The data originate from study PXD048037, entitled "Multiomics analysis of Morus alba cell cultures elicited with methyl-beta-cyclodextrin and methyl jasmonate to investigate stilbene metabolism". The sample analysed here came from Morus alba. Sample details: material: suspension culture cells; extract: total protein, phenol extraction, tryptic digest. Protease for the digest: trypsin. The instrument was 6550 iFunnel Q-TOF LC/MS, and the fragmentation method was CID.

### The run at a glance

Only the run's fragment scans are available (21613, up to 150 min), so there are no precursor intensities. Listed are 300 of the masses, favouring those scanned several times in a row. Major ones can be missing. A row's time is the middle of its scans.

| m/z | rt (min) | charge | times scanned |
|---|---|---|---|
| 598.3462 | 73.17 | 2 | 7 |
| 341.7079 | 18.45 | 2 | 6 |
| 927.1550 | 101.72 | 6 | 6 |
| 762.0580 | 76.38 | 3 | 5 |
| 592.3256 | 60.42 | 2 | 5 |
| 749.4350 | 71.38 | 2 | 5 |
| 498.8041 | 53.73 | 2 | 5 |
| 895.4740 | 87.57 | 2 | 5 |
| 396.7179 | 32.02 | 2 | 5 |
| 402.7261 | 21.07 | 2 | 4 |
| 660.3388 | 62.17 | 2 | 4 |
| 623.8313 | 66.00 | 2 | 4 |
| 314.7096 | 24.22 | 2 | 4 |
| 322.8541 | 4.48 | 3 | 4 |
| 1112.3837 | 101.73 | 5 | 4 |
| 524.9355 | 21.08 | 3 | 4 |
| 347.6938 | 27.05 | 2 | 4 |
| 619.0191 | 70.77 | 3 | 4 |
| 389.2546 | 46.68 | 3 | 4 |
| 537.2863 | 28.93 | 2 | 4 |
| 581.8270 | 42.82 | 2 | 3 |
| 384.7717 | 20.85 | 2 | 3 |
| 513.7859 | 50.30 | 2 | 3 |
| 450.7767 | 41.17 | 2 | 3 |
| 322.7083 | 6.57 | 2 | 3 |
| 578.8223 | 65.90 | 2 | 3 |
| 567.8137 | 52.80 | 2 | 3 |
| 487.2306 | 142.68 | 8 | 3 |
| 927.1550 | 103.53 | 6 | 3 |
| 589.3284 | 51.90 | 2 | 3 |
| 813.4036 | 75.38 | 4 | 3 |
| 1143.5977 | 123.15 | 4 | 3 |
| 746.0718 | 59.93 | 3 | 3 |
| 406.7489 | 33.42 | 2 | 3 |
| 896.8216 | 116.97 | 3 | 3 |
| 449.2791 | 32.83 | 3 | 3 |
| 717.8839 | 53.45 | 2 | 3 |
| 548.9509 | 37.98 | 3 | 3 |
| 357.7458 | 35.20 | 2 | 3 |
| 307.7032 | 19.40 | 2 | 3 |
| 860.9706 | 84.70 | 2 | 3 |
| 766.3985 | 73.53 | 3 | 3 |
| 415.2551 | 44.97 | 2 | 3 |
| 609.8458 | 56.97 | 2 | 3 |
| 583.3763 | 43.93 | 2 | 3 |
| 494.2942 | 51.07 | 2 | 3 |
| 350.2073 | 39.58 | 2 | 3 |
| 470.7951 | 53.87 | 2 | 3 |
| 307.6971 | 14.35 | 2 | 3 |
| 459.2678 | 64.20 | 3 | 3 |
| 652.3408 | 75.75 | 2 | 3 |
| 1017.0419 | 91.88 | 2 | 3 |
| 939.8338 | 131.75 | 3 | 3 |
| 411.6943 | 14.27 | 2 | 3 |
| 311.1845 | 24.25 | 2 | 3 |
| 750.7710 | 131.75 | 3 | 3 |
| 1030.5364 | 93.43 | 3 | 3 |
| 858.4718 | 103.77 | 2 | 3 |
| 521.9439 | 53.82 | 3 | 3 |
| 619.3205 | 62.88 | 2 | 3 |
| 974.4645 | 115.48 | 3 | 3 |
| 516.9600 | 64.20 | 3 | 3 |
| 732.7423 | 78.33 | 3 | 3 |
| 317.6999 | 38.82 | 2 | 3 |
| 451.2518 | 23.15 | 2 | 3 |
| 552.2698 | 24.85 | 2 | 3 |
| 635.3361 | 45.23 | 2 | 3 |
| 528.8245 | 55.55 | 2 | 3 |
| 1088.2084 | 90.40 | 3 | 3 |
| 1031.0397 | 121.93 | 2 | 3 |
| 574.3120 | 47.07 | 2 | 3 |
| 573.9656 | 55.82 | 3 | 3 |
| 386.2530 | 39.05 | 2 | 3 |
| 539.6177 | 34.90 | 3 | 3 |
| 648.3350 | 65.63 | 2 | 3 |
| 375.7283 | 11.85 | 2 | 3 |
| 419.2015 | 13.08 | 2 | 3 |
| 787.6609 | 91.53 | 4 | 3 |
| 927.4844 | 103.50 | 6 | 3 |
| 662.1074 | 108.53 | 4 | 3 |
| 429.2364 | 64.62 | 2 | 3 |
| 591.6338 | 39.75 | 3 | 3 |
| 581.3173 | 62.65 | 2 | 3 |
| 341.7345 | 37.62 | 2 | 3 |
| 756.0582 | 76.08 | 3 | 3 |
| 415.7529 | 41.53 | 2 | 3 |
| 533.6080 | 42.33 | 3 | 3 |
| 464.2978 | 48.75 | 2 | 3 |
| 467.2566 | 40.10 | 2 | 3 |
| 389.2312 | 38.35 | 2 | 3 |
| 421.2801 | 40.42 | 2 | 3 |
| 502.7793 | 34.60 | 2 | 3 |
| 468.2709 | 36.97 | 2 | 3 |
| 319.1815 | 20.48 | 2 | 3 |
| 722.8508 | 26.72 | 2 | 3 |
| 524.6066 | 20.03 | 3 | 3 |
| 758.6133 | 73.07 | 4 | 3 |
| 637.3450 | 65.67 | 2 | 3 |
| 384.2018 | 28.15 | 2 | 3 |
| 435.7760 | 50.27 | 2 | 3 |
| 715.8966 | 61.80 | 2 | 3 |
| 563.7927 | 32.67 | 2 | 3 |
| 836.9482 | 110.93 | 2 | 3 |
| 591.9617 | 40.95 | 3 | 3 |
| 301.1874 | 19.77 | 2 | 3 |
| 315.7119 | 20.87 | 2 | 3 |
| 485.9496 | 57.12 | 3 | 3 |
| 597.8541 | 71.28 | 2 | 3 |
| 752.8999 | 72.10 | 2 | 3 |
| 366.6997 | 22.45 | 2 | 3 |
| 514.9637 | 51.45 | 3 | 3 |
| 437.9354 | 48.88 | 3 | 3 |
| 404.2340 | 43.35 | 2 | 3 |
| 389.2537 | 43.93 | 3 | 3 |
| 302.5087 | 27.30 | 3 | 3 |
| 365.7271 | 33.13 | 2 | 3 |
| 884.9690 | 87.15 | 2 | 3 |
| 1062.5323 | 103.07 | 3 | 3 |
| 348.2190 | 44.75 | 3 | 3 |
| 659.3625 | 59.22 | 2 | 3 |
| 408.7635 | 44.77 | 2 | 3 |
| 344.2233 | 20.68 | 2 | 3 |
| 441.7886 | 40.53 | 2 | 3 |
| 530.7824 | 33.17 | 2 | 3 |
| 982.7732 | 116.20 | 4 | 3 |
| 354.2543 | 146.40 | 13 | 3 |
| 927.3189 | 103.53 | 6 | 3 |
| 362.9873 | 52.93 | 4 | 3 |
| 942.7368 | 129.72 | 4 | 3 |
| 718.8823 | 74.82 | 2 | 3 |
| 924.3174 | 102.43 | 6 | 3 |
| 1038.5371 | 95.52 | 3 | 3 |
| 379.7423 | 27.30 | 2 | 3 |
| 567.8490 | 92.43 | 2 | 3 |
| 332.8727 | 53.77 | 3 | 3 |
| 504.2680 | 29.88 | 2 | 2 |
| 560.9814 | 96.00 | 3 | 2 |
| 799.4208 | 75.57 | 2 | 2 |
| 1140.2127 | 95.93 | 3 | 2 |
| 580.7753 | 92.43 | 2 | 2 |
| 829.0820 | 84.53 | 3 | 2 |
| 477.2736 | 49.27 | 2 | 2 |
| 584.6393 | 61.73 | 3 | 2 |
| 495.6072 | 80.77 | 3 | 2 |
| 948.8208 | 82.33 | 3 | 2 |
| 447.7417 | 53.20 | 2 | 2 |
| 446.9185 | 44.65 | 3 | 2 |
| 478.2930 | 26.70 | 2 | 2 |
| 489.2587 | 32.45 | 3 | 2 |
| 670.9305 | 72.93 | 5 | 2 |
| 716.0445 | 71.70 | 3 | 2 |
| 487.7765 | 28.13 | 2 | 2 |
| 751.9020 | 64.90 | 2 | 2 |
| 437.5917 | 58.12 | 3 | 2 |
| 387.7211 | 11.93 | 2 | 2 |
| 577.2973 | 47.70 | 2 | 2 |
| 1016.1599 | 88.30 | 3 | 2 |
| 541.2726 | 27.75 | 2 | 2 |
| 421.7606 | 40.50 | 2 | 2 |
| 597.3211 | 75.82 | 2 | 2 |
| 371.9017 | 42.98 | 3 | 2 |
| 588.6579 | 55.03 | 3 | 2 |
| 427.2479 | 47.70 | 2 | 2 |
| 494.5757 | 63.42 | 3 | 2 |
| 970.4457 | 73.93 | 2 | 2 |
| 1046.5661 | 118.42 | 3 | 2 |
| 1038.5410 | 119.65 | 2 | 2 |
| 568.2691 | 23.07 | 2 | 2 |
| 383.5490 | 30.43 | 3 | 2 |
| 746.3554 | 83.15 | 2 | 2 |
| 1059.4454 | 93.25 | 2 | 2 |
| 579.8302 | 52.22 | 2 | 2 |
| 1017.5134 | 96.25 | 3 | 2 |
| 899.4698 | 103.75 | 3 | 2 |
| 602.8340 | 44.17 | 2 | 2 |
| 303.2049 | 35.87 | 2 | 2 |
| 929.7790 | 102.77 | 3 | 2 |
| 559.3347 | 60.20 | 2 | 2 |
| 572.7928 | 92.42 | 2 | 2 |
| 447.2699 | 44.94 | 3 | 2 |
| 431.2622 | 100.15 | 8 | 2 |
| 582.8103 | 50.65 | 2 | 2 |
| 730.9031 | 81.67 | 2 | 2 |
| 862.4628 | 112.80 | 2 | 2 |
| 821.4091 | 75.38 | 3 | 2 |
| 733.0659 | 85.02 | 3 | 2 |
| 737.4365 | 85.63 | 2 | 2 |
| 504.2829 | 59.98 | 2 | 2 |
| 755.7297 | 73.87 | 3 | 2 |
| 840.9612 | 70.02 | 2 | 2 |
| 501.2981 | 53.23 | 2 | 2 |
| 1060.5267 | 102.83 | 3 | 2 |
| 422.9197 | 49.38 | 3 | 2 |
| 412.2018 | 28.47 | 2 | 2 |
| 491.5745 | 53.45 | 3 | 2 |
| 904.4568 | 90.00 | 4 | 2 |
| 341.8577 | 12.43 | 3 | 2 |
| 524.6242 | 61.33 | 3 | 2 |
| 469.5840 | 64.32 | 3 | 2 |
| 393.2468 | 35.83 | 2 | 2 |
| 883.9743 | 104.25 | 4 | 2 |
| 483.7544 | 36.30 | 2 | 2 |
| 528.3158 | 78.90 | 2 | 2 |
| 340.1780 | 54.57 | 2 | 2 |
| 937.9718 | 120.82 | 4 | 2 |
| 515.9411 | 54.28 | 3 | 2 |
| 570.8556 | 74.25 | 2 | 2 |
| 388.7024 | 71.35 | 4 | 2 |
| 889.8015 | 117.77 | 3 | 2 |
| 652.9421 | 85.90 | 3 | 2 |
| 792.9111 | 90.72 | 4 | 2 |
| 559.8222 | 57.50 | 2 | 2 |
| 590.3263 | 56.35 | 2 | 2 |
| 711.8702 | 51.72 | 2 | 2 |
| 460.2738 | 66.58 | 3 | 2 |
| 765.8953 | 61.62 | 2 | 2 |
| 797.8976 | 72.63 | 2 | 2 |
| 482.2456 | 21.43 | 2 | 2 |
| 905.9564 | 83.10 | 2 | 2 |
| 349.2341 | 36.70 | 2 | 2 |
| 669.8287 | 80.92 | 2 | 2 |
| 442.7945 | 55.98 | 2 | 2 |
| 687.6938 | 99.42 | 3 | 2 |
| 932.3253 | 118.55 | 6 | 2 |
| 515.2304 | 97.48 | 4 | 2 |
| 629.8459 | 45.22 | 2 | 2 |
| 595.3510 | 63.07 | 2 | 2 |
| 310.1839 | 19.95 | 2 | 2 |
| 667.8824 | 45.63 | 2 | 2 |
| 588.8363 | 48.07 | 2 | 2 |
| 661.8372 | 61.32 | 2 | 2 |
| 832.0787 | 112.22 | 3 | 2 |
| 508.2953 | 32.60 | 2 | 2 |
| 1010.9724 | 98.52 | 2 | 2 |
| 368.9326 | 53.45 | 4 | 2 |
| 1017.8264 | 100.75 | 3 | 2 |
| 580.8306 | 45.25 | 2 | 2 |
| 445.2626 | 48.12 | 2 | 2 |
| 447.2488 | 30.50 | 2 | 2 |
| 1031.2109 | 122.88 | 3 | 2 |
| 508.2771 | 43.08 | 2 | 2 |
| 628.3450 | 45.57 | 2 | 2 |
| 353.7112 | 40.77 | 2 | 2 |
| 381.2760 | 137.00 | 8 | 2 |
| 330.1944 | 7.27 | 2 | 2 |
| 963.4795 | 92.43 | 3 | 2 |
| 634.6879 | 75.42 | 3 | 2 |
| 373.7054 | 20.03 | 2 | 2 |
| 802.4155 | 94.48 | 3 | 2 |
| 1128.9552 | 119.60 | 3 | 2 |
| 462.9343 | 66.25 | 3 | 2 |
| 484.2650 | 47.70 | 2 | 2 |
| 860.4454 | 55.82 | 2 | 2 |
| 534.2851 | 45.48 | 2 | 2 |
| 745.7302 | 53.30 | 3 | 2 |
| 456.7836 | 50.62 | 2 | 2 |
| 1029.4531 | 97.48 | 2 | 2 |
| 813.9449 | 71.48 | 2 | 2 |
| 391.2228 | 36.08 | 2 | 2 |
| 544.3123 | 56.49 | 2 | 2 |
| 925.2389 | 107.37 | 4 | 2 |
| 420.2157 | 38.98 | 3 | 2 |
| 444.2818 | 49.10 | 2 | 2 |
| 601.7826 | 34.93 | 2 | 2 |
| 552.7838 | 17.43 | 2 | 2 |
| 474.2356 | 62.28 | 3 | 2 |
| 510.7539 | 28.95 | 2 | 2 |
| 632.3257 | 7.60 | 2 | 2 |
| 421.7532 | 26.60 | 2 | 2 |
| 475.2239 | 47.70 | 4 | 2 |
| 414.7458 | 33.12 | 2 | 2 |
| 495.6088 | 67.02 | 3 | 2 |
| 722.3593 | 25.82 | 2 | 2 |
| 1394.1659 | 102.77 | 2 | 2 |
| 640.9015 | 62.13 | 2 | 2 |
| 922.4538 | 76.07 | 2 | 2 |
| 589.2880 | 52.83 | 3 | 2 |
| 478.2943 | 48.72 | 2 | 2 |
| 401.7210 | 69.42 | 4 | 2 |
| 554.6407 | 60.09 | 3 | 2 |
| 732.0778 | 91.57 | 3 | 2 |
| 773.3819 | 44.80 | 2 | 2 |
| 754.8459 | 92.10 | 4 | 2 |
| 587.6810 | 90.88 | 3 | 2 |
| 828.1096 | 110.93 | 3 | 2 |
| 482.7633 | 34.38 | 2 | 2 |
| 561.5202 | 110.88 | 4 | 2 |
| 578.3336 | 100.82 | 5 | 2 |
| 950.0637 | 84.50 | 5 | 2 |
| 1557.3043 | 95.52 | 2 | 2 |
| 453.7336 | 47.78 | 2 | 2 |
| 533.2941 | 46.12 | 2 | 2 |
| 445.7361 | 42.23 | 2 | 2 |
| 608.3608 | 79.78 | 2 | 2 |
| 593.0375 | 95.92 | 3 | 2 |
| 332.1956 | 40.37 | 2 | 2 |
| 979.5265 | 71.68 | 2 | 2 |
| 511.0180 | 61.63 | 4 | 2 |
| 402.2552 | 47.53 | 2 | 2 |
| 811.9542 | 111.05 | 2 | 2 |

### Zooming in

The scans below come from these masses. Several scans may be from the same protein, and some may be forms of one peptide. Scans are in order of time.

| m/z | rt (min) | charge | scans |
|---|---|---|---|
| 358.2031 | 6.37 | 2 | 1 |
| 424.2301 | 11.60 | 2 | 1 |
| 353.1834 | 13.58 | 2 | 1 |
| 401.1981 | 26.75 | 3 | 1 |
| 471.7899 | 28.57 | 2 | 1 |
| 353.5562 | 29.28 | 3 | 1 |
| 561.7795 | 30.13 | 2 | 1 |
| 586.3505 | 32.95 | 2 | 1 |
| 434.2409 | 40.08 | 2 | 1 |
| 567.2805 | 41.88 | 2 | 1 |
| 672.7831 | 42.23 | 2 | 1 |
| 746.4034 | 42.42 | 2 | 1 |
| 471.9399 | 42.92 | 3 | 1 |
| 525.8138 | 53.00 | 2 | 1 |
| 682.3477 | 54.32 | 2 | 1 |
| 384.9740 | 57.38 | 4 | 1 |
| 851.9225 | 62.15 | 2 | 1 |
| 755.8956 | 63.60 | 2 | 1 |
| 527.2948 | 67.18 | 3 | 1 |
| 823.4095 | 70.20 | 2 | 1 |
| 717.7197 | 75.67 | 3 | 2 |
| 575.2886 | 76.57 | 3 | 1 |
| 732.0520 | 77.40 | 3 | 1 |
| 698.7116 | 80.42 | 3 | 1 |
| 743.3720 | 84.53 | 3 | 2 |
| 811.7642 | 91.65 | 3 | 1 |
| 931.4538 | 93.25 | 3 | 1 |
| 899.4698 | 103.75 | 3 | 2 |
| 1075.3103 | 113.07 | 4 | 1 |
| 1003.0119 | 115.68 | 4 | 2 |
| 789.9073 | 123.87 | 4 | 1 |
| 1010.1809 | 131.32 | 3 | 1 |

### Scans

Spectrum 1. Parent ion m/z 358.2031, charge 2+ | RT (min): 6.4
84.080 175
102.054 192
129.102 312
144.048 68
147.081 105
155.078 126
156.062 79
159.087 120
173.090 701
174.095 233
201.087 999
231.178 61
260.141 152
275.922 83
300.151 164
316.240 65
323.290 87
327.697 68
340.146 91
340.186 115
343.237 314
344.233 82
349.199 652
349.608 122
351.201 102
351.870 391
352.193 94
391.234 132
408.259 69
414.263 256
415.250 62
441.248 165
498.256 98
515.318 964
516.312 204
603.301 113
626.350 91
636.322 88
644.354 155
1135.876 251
Best hit: AETAPVK, probability 98%
Ion assignments:
84.08,imm(K-17)
102.05,imm(E)
129.10,y1-18
173.09,a2
174.10,a2 iso1
201.09,b2
343.24,y3
349.20,p-18^2
414.26,y4
515.32,y5
626.35,y6-18
644.35,y6

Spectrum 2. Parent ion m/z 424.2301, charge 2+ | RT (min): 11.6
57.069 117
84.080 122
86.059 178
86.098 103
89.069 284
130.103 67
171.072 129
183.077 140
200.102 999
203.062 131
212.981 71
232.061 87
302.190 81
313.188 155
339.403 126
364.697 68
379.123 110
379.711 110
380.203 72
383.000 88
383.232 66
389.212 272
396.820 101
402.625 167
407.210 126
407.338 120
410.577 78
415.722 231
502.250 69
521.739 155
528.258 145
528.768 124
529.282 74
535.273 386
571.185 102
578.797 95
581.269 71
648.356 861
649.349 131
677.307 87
Best hit: AQISDVSK, probability 70%
Ion assignments:
84.08,imm(K-17)
86.10,imm(L/I)
183.08,b2-17
200.10,b2
313.19,b3
379.71,y7-18^2
380.20,y7-17^2
415.72,p-17^2
535.27,y5
648.36,y6

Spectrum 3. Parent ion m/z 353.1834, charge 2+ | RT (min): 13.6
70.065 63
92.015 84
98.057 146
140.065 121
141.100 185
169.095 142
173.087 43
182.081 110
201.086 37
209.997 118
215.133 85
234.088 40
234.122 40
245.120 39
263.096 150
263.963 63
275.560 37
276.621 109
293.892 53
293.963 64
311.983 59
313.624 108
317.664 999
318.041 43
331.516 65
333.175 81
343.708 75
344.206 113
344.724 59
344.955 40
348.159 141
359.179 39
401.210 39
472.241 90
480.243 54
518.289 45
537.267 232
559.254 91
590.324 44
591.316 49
Best hit: APGFGEK, probability 98%
Ion assignments:
70.07,imm(P)
141.10,a2
169.10,b2
317.66,y6^2
333.18,y3
480.24,y4
537.27,y5
559.25,b6

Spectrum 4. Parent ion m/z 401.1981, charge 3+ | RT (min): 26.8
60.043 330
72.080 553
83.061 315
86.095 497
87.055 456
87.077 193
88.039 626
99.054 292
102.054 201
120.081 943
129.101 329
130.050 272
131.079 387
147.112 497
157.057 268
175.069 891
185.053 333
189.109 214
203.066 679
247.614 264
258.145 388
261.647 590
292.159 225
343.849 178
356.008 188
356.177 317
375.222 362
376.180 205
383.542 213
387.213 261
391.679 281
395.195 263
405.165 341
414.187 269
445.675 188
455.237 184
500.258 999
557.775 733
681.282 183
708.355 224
Best hit: SDYKDAFVEK, probability 99%
Ion assignments:
60.04,a1
72.08,imm(V)
88.04,imm(D)
102.05,imm(E)
120.08,imm(F)
129.10,y1-18
147.11,y1
175.07,a2
185.05,b2-18
203.07,b2
247.61,b4^2
258.15,y2-18
261.65,y4^2
375.22,y3
395.20,p-18^3
414.19,b7^2
500.26,y8^2
557.78,y9^2
708.36,y6

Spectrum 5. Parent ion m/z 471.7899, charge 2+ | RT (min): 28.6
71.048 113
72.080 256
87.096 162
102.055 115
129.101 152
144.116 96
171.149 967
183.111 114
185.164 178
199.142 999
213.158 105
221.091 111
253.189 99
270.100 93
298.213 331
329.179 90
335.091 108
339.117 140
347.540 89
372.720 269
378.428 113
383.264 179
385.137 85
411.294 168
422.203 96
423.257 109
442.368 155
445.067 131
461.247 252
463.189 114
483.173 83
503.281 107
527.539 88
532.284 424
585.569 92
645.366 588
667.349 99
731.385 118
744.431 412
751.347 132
Best hit: VVVIAATNR, probability 99%
Ion assignments:
72.08,imm(V)
171.15,a2
185.16,int(VI-28)
199.14,b2
213.16,int(VI)
298.21,b3
372.72,y7^2
383.26,int(VVIA)
411.29,b4
461.25,y4
532.28,y5
645.37,y6
744.43,y7

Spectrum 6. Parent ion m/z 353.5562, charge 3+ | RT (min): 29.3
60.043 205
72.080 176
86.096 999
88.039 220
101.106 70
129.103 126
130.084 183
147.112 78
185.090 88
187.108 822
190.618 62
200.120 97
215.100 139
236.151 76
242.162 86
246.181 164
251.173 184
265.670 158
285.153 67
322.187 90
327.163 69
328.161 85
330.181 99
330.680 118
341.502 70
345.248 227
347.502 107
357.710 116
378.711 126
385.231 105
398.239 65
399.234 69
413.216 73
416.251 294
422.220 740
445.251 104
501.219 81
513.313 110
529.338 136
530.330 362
Best hit: KISSINAVVK, probability 99%
Ion assignments:
60.04,imm(S)
72.08,imm(V)
86.10,imm(L/I)
101.11,a1
129.10,y1-18
130.08,y1-17
147.11,y1
246.18,y2
265.67,y5^2
285.15,int(NAV)
322.19,b6^2
345.25,y3
357.71,b7^2
398.24,b4-18
416.25,b4
529.34,b5
530.33,y5

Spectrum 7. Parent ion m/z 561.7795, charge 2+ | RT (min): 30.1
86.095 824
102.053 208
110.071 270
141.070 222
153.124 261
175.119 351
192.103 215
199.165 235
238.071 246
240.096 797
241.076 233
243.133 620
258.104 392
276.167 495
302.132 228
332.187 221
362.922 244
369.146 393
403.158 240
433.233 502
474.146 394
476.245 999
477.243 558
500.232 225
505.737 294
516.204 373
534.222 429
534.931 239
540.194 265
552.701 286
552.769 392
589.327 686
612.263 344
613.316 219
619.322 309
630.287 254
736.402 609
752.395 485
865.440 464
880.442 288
Best hit: no reliable match

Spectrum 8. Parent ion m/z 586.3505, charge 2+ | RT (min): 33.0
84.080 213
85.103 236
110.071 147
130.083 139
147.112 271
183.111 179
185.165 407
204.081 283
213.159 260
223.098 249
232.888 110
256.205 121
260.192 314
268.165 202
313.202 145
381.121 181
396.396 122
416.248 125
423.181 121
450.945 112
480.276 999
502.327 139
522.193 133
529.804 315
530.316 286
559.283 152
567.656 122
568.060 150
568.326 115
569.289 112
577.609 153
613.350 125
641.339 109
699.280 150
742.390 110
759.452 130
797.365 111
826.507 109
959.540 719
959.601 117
Best hit: LVAEKEELLK, probability 99%
Ion assignments:
84.08,imm(K-17)
147.11,y1
185.17,a2
213.16,b2
256.21,a3
260.19,y2
480.28,y8^2
502.33,y4
529.80,y9^2
613.35,y5-18
759.45,y6
959.54,y8

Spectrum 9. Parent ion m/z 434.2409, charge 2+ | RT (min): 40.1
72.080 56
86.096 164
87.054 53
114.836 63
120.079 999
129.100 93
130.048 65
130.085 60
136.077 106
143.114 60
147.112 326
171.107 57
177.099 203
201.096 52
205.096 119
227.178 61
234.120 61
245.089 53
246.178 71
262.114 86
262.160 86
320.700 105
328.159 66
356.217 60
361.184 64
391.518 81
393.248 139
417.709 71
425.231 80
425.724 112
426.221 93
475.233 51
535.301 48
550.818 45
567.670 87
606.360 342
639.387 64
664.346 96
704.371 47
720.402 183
Best hit: FNNVFVK, probability 98%
Ion assignments:
72.08,imm(V)
87.05,imm(N)
120.08,imm(F)
129.10,y1-18
130.09,y1-17
147.11,y1
234.12,a2
245.09,b2-17
246.18,y2
262.11,b2
328.16,int(NNV)
361.18,int(NVF)
393.25,y3
425.23,p-18^2
425.72,p-17^2
475.23,b4
606.36,y5
720.40,y6

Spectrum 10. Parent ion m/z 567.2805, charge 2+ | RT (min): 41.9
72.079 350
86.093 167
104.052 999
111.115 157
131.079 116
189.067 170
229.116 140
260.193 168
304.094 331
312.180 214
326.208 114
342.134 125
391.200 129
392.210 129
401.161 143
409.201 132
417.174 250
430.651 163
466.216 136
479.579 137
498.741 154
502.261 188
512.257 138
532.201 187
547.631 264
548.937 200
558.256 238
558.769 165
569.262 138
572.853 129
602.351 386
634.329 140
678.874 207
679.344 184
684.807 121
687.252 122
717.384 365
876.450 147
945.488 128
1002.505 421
Best hit: MGDIDPLTGSK, probability 99%
Ion assignments:
86.09,imm(L/I)
104.05,imm(M)
189.07,b2
229.12,int(DI)
304.09,b3
392.21,y4
417.17,b4
532.20,b5
558.77,p-17^2
602.35,y6
717.38,y7
945.49,y9
1002.51,y10

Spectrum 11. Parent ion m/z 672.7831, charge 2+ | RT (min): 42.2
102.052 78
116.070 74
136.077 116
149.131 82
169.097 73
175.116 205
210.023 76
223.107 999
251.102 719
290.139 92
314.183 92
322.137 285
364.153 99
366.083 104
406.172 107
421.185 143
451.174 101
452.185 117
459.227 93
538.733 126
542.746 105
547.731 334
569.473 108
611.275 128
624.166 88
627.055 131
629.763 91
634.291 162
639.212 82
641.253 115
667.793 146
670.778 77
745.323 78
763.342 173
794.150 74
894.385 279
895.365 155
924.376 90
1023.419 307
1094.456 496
Best hit: SYAEMENVMDR, probability 99%
Ion assignments:
136.08,imm(Y)
175.12,y1
223.11,a2
251.10,b2
322.14,b3
421.19,y3
451.17,b4
538.73,y9-18^2
547.73,y9^2
634.29,y5
745.32,y6-18
763.34,y6
894.39,y7
924.38,b8
1023.42,y8
1094.46,y9

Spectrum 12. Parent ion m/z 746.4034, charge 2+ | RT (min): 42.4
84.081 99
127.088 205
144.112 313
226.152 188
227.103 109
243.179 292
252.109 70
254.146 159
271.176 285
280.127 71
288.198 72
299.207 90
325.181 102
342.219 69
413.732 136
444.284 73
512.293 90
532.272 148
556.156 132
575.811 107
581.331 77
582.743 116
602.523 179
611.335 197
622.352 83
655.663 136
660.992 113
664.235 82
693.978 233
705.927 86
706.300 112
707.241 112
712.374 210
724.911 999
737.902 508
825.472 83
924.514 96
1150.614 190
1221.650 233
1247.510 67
Best hit: unidentified

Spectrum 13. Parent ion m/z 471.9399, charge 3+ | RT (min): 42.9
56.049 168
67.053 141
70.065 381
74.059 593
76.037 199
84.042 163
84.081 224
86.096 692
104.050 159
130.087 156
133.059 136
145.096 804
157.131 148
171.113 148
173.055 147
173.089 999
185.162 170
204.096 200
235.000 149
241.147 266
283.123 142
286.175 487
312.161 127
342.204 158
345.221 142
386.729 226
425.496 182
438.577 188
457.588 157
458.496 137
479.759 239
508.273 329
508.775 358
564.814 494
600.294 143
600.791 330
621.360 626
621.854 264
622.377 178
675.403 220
Best hit: TALLGDAPSVDVKK, probability 99%
Ion assignments:
70.07,imm(P)
74.06,y1^2
84.08,imm(K-17)
86.10,imm(L/I)
130.09,y1-17
145.10,a2
171.11,int(LG)
173.06,int(GD)
173.09,b2
286.18,b3
386.73,y7^2
479.76,y9^2
508.27,y10^2
508.78,y10^2 iso1
564.81,y11^2
621.36,y12^2
675.40,y6

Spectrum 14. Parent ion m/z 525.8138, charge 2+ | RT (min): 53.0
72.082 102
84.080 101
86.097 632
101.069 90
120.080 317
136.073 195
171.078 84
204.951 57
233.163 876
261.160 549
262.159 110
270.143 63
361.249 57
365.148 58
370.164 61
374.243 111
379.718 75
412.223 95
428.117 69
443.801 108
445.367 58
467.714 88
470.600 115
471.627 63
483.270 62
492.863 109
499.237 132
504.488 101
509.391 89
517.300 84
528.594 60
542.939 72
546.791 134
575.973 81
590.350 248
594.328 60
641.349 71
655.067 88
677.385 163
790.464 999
Best hit: FILSTQITK, probability 95%
Ion assignments:
84.08,imm(K-17)
86.10,imm(L/I)
101.07,imm(Q)
120.08,imm(F)
233.16,a2
261.16,b2
361.25,y3
374.24,b3
517.30,p-17^2
590.35,y5
677.39,y6
790.46,y7

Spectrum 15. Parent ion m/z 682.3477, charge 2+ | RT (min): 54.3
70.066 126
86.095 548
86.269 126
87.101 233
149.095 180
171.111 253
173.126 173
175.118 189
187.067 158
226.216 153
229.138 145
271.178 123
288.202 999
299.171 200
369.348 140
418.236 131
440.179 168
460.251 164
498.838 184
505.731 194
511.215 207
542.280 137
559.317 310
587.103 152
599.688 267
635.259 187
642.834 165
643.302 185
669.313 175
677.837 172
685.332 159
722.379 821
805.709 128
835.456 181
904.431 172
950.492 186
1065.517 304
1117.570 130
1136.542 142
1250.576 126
Best hit: LGGADDLYVGDIR, probability 99%
Ion assignments:
86.10,imm(L/I)
171.11,b2
175.12,y1
271.18,y2-17
288.20,y2
299.17,b4
418.24,y7^2
460.25,y4
511.22,b6-18
559.32,y5
722.38,y6
835.46,y7
904.43,b9
950.49,y8
1065.52,y9
1136.54,y10

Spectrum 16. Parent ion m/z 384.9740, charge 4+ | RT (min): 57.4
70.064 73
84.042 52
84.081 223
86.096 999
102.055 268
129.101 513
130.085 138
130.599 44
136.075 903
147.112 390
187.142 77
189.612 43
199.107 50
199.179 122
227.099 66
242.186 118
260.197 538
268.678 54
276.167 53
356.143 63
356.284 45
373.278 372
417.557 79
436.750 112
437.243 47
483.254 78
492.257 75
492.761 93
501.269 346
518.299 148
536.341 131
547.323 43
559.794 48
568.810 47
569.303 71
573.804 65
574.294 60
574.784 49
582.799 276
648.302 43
Best hit: KFELKPEEYILK, probability 99%
Ion assignments:
70.06,imm(P)
84.08,imm(K-17)
86.10,imm(L/I)
102.06,imm(E)
129.10,y1-18
130.09,y1-17
136.08,imm(Y)
147.11,y1
187.14,y3^2
242.19,y2-18
260.20,y2
268.68,y4^2
276.17,b2
356.14,int(PEE)
373.28,y3
436.75,b7^2
437.24,y7-18^2
492.26,b8-18^2
492.76,b8-17^2
501.27,b8^2
518.30,b4
536.34,y4
573.80,b9-18^2
574.29,b9-17^2
582.80,b9^2

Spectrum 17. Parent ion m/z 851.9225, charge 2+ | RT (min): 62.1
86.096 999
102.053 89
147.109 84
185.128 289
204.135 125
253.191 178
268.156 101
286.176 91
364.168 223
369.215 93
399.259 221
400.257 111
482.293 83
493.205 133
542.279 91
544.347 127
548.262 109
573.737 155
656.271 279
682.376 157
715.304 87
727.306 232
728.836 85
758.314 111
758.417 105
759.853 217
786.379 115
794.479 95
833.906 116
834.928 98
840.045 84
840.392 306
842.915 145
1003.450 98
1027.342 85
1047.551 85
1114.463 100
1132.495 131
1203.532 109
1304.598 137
Best hit: IALTTAEYLAYEC[Carbamidomethyl]GK, probability 99%
Ion assignments:
86.10,imm(L/I)
185.13,b2
204.14,y2
286.18,int(ALT)
364.17,y3
399.26,b4
482.29,b5-18
493.21,y4
656.27,y5
682.38,b7-18
727.31,y6
759.85,y13^2
786.38,y14-18^2
840.39,y7
842.92,p-18^2
1003.45,y8
1132.50,y9
1203.53,y10
1304.60,y11

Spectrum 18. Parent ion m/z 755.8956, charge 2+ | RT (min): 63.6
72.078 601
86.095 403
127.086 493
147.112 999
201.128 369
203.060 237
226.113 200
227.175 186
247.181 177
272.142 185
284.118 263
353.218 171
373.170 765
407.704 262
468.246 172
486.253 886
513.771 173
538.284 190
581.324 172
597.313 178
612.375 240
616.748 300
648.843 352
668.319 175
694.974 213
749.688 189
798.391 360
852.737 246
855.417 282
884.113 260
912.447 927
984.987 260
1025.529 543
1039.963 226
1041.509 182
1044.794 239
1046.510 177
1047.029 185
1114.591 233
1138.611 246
Best hit: DSVAILGGPYYEVK, probability 99%
Ion assignments:
86.10,imm(L/I)
147.11,y1
227.18,int(IL)
373.17,b4
468.25,b5-18
486.25,b5
538.28,y4
581.32,b6-18
798.39,y6
855.42,y7
912.45,y8
1025.53,y9
1138.61,y10

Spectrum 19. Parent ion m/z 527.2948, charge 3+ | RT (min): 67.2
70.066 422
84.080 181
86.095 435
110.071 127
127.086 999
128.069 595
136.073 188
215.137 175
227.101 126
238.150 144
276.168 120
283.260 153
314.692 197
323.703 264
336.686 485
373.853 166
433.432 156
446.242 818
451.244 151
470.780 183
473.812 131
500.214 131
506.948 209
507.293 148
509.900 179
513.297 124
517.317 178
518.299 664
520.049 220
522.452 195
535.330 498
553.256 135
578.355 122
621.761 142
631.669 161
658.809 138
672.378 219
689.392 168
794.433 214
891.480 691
Best hit: none found

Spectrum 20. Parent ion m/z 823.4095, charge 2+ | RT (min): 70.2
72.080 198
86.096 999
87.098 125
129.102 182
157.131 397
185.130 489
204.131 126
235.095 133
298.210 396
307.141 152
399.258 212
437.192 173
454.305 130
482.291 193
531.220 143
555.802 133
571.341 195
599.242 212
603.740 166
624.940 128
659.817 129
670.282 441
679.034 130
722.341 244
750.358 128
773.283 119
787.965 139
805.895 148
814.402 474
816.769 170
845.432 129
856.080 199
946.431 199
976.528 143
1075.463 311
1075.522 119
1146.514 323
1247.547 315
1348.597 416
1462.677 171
Compared with scan 17, the neutral mass is about 57.03 Da lighter. Shared peaks include that scan's b2, b4 and y2. Moved by the same mass: that scan's y3 to 307.14, y5 to 599.24, y6 to 670.28, y8 to 946.43, y9 to 1075.46.
Best hit: IALTTAEYLAYECGK, probability 99%
Ion assignments:
86.10,imm(L/I)
87.10,imm(L/I) iso1
129.10,y1-18
157.13,a2
185.13,b2
204.13,y2
298.21,b3
307.14,y3
399.26,b4
482.29,b5-18
571.34,b6
599.24,y5
670.28,y6
722.34,y13-18^2
814.40,p-18^2
845.43,b8-18
946.43,y8
976.53,b9
1075.46,y9
1146.51,y10
1247.55,y11
1348.60,y12

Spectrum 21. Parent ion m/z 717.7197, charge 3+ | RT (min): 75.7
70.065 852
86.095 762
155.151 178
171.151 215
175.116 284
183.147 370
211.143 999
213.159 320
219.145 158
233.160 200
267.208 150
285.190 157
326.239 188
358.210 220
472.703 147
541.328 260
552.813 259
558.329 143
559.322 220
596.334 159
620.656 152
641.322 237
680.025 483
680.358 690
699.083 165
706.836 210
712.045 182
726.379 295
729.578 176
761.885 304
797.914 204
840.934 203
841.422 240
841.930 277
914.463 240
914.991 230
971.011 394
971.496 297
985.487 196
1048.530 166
Best hit: IPLFSAAGLPHSEIAAQIC[Carbamidomethyl]R, probability 99%
Ion assignments:
70.07,imm(P)
86.10,imm(L/I)
175.12,y1
183.15,a2
211.14,b2
358.21,int(PLF)
552.81,b11^2
558.33,b5
596.33,b12^2
641.32,y11^2
680.03,y19^3
680.36,y19^3 iso1
712.05,p-17^3
726.38,y13^2
761.89,y14^2
840.93,y16^2
914.46,y17^2
971.01,y18^2

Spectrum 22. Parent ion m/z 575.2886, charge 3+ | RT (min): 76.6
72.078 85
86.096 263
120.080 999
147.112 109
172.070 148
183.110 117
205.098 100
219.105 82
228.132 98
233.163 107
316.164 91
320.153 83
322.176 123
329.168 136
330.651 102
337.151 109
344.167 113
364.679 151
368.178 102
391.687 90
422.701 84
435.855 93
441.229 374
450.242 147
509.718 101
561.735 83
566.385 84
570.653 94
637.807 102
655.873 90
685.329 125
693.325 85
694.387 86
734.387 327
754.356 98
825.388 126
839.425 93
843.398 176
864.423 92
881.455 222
Best hit: ALHDTFSAFGNILSCK, probability 90%
Ion assignments:
86.10,imm(L/I)
120.08,imm(F)
147.11,y1
172.07,int(GN)
205.10,int(FG)
228.13,int(NI)
337.15,y3
441.23,y8^2
450.24,y4
637.81,b12^2
685.33,b6
693.33,y13-17^2
734.39,y7
754.36,b7-18
825.39,b8-18
843.40,b8
864.42,y8-17
881.46,y8

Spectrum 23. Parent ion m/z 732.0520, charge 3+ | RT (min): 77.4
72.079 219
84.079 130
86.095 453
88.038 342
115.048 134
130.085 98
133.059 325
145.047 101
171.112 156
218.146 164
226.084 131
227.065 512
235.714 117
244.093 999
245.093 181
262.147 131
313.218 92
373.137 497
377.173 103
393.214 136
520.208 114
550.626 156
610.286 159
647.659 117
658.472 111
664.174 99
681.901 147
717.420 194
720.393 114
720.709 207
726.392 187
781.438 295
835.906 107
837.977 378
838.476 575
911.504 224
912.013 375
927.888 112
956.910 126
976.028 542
Best hit: DQEFIEATREPSITFLVAK, probability 90%
Ion assignments:
72.08,imm(V)
86.10,imm(L/I)
88.04,a1
130.09,y1-17
171.11,int(VA)
218.15,y2
226.08,b2-18
227.07,b2-17
244.09,b2
373.14,b3
520.21,b4
610.29,b10^2
781.44,y14^2
837.98,y15^2
838.48,y15^2 iso1
911.50,y16^2
912.01,y16^2 iso1
976.03,y17^2

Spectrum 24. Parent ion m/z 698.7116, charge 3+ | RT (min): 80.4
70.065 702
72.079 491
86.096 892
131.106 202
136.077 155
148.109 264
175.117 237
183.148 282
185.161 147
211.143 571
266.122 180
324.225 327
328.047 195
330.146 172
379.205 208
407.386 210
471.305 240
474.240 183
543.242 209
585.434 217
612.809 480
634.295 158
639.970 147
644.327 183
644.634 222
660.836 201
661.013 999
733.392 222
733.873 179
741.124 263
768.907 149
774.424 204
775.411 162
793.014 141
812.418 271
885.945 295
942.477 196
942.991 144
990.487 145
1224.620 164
Relative to scan 21, this peptide measures about 57.02 Da lighter. Recurring here: that scan's b2 and y1. Shifted by that mass, divided by the ion's charge: scan 21's y11^2 to 612.81, y16^2 to 812.42, y17^2 to 885.95, y18^2 to 942.48, y19^3 to 661.01.
Best hit: IPLFSAAGLPHSEIAAQICR, probability 90%
Ion assignments:
70.07,imm(P)
86.10,imm(L/I)
175.12,y1
183.15,a2
211.14,b2
324.23,b3
379.21,y7-17^2
471.31,b4
612.81,y11^2
644.33,y6-17
660.84,y12-17^2
661.01,y19^3
733.39,y14^2
768.91,y15^2
774.42,y7
812.42,y16^2
885.95,y17^2
942.48,y18^2
990.49,y9
1224.62,y11

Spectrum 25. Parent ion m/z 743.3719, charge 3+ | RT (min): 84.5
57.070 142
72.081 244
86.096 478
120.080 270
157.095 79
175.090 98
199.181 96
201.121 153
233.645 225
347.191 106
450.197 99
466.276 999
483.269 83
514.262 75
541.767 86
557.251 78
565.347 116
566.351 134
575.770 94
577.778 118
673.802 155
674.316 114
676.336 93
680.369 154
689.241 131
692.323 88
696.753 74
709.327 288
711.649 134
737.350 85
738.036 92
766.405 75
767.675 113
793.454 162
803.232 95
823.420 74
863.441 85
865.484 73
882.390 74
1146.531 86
Best hit: VGEGDVAQCISGFTALDVPPPR, probability 90%
Ion assignments:
72.08,imm(V)
86.10,imm(L/I)
120.08,imm(F)
157.10,b2
201.12,int(IS)
233.65,y4^2
466.28,y4
483.27,y9^2
557.25,b6
565.35,y5
680.37,y6
793.45,y7

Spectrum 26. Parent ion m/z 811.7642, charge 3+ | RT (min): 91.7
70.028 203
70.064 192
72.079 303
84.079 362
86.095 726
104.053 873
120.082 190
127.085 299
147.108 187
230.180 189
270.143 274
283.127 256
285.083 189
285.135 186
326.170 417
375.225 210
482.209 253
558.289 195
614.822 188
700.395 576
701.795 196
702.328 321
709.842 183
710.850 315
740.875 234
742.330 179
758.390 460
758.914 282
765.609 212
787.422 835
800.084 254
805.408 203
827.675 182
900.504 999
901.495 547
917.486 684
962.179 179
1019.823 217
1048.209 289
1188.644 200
Best hit: FHSVVSFIPTMSTVLSPEVVEK, probability 90%
Ion assignments:
70.06,imm(P)
72.08,imm(V)
86.10,imm(L/I)
104.05,imm(M)
120.08,imm(F)
285.14,b2
326.17,int(PEV)
375.23,y3
558.29,b10^2
614.82,b11-18^2
700.40,y6
758.39,b14-18^2
758.91,y14^2
787.42,y7
900.50,y8
917.49,b8

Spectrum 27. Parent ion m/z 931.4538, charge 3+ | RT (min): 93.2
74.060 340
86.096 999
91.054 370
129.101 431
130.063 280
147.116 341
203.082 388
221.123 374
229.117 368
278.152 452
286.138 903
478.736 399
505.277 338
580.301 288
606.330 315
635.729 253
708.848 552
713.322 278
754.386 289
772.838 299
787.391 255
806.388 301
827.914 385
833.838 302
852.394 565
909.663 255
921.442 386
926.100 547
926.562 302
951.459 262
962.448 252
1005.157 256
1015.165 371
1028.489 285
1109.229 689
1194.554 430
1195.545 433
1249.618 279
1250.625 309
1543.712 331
Best hit: LKDSQNTFAMLTTFNEVDMTNLMK, probability 90%
Ion assignments:
74.06,y1^2
86.10,imm(L/I)
129.10,y1-18
278.15,y2
505.28,y4
606.33,y5
713.32,y12-17^2
787.39,b7
852.39,y7
921.44,b16^2
951.46,y8
962.45,b17-17^2
1028.49,b18^2
1194.55,y10
1249.62,b11
1250.63,b11 iso1
1543.71,y13

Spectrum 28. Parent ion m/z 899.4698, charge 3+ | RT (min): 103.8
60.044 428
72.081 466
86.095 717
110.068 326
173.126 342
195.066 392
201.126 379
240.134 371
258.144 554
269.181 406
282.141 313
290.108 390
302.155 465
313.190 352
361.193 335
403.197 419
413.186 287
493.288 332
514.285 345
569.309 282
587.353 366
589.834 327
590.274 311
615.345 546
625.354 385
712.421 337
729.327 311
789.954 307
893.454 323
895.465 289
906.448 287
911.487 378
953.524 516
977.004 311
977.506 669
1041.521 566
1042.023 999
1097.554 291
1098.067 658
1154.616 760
Best hit: VTGMLLEMDQTEVLHLLESPEALK, probability 90%
Ion assignments:
60.04,imm(S)
72.08,imm(V)
86.10,imm(L/I)
173.13,a2
201.13,b2
240.13,b3-18
258.14,b3
302.16,int(GML)
615.35,b6
625.35,y11^2
789.95,y14^2
893.45,p-18^3
911.49,y16^2
977.00,y17^2
977.51,y17^2 iso1
1041.52,y18^2
1042.02,y18^2 iso1
1098.07,y19^2
1154.62,y20^2

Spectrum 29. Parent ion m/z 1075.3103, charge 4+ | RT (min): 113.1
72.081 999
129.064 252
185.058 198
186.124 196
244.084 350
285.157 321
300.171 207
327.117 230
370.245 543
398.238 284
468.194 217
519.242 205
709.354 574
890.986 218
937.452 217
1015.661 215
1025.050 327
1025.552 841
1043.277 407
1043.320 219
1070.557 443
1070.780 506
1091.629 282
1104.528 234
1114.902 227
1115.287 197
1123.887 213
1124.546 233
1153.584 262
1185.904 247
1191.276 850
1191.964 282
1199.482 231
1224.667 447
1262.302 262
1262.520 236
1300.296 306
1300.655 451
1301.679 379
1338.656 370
Best hit: no confident match

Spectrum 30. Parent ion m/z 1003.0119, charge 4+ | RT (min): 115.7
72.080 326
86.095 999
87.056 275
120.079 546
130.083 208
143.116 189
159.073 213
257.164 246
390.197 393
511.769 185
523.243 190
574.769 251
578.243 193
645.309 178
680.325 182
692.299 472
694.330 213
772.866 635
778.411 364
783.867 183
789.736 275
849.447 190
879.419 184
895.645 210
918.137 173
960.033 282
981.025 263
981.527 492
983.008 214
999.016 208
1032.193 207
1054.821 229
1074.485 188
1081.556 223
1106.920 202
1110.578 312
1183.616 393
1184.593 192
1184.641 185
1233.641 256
Best hit: no peptide assigned

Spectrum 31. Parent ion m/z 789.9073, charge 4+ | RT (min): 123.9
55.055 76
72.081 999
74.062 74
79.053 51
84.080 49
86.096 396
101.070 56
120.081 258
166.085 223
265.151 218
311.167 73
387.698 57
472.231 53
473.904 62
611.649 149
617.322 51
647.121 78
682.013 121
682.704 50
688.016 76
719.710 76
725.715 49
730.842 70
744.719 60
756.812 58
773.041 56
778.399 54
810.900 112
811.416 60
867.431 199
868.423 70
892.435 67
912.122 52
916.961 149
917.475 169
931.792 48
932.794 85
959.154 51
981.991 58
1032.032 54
Best hit: KHLEE[Methyl]HVSNLMSSNIVQTLGTMLDTVVF, probability 15% / KHLE[Methyl]EHVSNLMSSNIVQTLGTMLDTVVF, probability 15%
Ion assignments under the best match:
72.08,imm(V)
84.08,imm(K-17)
86.10,imm(L/I)
101.07,imm(Q)
120.08,imm(F)
166.09,y1
265.15,y2
473.90,b12^3
611.65,b16^3
688.02,b18^3
725.72,b19^3
744.72,b20^3
778.40,b21^3
810.90,b14^2
867.43,b15^2
916.96,b16^2
931.79,b25^3

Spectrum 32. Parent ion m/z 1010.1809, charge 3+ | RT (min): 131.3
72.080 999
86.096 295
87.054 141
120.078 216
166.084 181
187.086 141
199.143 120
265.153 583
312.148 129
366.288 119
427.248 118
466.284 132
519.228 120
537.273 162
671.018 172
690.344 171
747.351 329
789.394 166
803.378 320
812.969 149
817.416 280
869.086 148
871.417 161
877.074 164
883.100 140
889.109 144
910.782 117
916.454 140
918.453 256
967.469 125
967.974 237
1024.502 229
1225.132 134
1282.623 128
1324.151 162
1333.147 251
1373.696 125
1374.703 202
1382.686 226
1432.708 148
Best hit: HLE[Methyl]EHVSNLMSSNIVQTLGTMLDTVVF, probability 20% / HLEE[Methyl]HVSNLMSSNIVQTLGTMLDTVVF, probability 20%
Ion assignments under the best match:
72.08,imm(V)
86.10,imm(L/I)
87.05,imm(N)
166.08,y1
199.14,int(VV)
265.15,y2
537.27,b9^2
803.38,b14^2
967.47,b17^2
967.97,b17^2 iso1
1225.13,b22^2
1282.62,b23^2
1324.15,b24-18^2
1333.15,b24^2
1373.70,b25-18^2
1382.69,b25^2

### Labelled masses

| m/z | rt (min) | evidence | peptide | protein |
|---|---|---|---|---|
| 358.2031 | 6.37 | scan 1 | AETAPVK | a variant or close relative of dihydrolipoyllysine-residue succinyltransferase (W9R4B7) |
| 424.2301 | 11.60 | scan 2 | AQISDVSK (uncertain) | Activator of Hsp90 ATPase AHSA1-like N-terminal domain-containing protein (W9QUG2), if the peptide is right |
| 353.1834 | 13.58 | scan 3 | APGFGEK | Chaperonin CPN60-2 (W9RE69) |
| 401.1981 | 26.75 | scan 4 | SDYKDAFVEK | dihydrolipoyllysine-residue succinyltransferase (W9R4B7) |
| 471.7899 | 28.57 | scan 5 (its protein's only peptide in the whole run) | VVVIAATNR | ATP-dependent zinc metalloprotease FtsH (W9RE71) (rests on one peptide) |
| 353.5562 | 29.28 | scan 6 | KISSINAVVK | Chaperonin CPN60-2 (W9RE69) |
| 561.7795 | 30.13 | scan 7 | unknown | - |
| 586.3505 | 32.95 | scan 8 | LVAEKEELLK | Mitochondrial pyruvate carrier (W9R8X9) |
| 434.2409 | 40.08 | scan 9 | FNNVFVK | Polyadenylate-binding protein (W9RY32) |
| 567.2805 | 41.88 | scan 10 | MGDIDPLTGSK | Peroxidase (W9QCN8) |
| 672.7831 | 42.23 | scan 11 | SYAEMENVMDR | Mitochondrial pyruvate carrier (W9R8X9) |
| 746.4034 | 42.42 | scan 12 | unknown | - |
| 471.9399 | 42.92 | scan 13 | TALLGDAPSVDVKK | ATP synthase subunit gamma, mitochondrial (W9RZL6) |
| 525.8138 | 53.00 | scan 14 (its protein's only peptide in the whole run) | FILSTQITK | Acylamino-acid-releasing enzyme N-terminal domain-containing protein (W9SFD6) (rests on one peptide) |
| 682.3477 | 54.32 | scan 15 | LGGADDLYVGDIR | NAD(P)-binding domain-containing protein (W9SIH0) |
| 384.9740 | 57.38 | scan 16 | KFELKPEEYILK | Aspartic proteinase (W9RRG4) |
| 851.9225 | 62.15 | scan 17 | IALTTAEYLAYEC[Carbamidomethyl]GK | V-type proton ATPase subunit (W9QL95) |
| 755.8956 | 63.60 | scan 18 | DSVAILGGPYYEVK | Peroxidase (W9QCN8) |
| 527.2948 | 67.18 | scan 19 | unknown | - |
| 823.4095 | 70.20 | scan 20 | IALTTAEYLAYECGK | V-type proton ATPase subunit (W9QL95) |
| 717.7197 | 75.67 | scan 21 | IPLFSAAGLPHSEIAAQIC[Carbamidomethyl]R | V-type proton ATPase subunit (W9QL95) |
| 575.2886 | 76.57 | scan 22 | ALHDTFSAFGNILSCK | Polyadenylate-binding protein (W9RY32) |
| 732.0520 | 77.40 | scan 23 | DQEFIEATREPSITFLVAK | Aspartic proteinase (W9RRG4) |
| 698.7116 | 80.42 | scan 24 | IPLFSAAGLPHSEIAAQICR | V-type proton ATPase subunit (W9QL95) |
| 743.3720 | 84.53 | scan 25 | VGEGDVAQCISGFTALDVPPPR | Aspartic proteinase (W9RRG4) |
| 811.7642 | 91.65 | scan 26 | FHSVVSFIPTMSTVLSPEVVEK | ATP synthase subunit gamma, mitochondrial (W9RZL6) |
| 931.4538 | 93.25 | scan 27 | LKDSQNTFAMLTTFNEVDMTNLMK | dihydrolipoyllysine-residue succinyltransferase (W9R4B7) |
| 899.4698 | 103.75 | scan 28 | VTGMLLEMDQTEVLHLLESPEALK | Polyadenylate-binding protein (W9RY32) |
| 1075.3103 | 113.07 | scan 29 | unknown | - |
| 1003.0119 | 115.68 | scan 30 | unknown | - |
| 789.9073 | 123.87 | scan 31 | KHLEE[Methyl]HVSNLMSSNIVQTLGTMLDTVVF (only a guess) | 26S proteasome non-ATPase regulatory subunit 14 (W9R085), if the peptide is right |
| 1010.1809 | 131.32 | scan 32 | HLE[Methyl]EHVSNLMSSNIVQTLGTMLDTVVF (only a guess) | 26S proteasome non-ATPase regulatory subunit 14 (W9R085), if the peptide is right |

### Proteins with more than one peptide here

- Scans 1, 4 and 27: 3 peptides of dihydrolipoyllysine-residue succinyltransferase (L484_011938, W9R4B7, Morus notabilis) or of its close relatives.
- Scans 3 and 6: 2 peptides of Chaperonin CPN60-2 (L484_026878, W9RE69, Morus notabilis). These scans cover residues 257-266 and 309-315 of its 378 residues.
- Scans 8 and 11: 2 peptides of Mitochondrial pyruvate carrier (L484_012453, W9R8X9, Morus notabilis). These scans cover residues 228-237 and 253-263 of its 405 residues.
- Scans 9, 22 and 28: 3 peptides of Polyadenylate-binding protein (L484_027495, W9RY32, Morus notabilis). These scans cover residues 133-148, 208-214 and 591-614 of its 651 residues.
- Scans 10 and 18: 2 peptides of Peroxidase (L484_002213, W9QCN8, Morus notabilis). These scans cover residues 136-149 and 305-315 of its 326 residues.
- Scans 13 and 26: 2 peptides of ATP synthase subunit gamma, mitochondrial (L484_007110, W9RZL6, Morus notabilis). These scans cover residues 94-107 and 206-227 of its 326 residues.
- Scans 16, 23 and 25: 3 peptides of Aspartic proteinase (L484_008067, W9RRG4, Morus notabilis). These scans cover residues 175-193 and 450-483 of its 514 residues.
- Scans 17, 20, 21 and 24: 2 peptides of V-type proton ATPase subunit (L484_006060, W9QL95, Morus notabilis). These scans cover residues 241-260 and 333-347 of its 563 residues.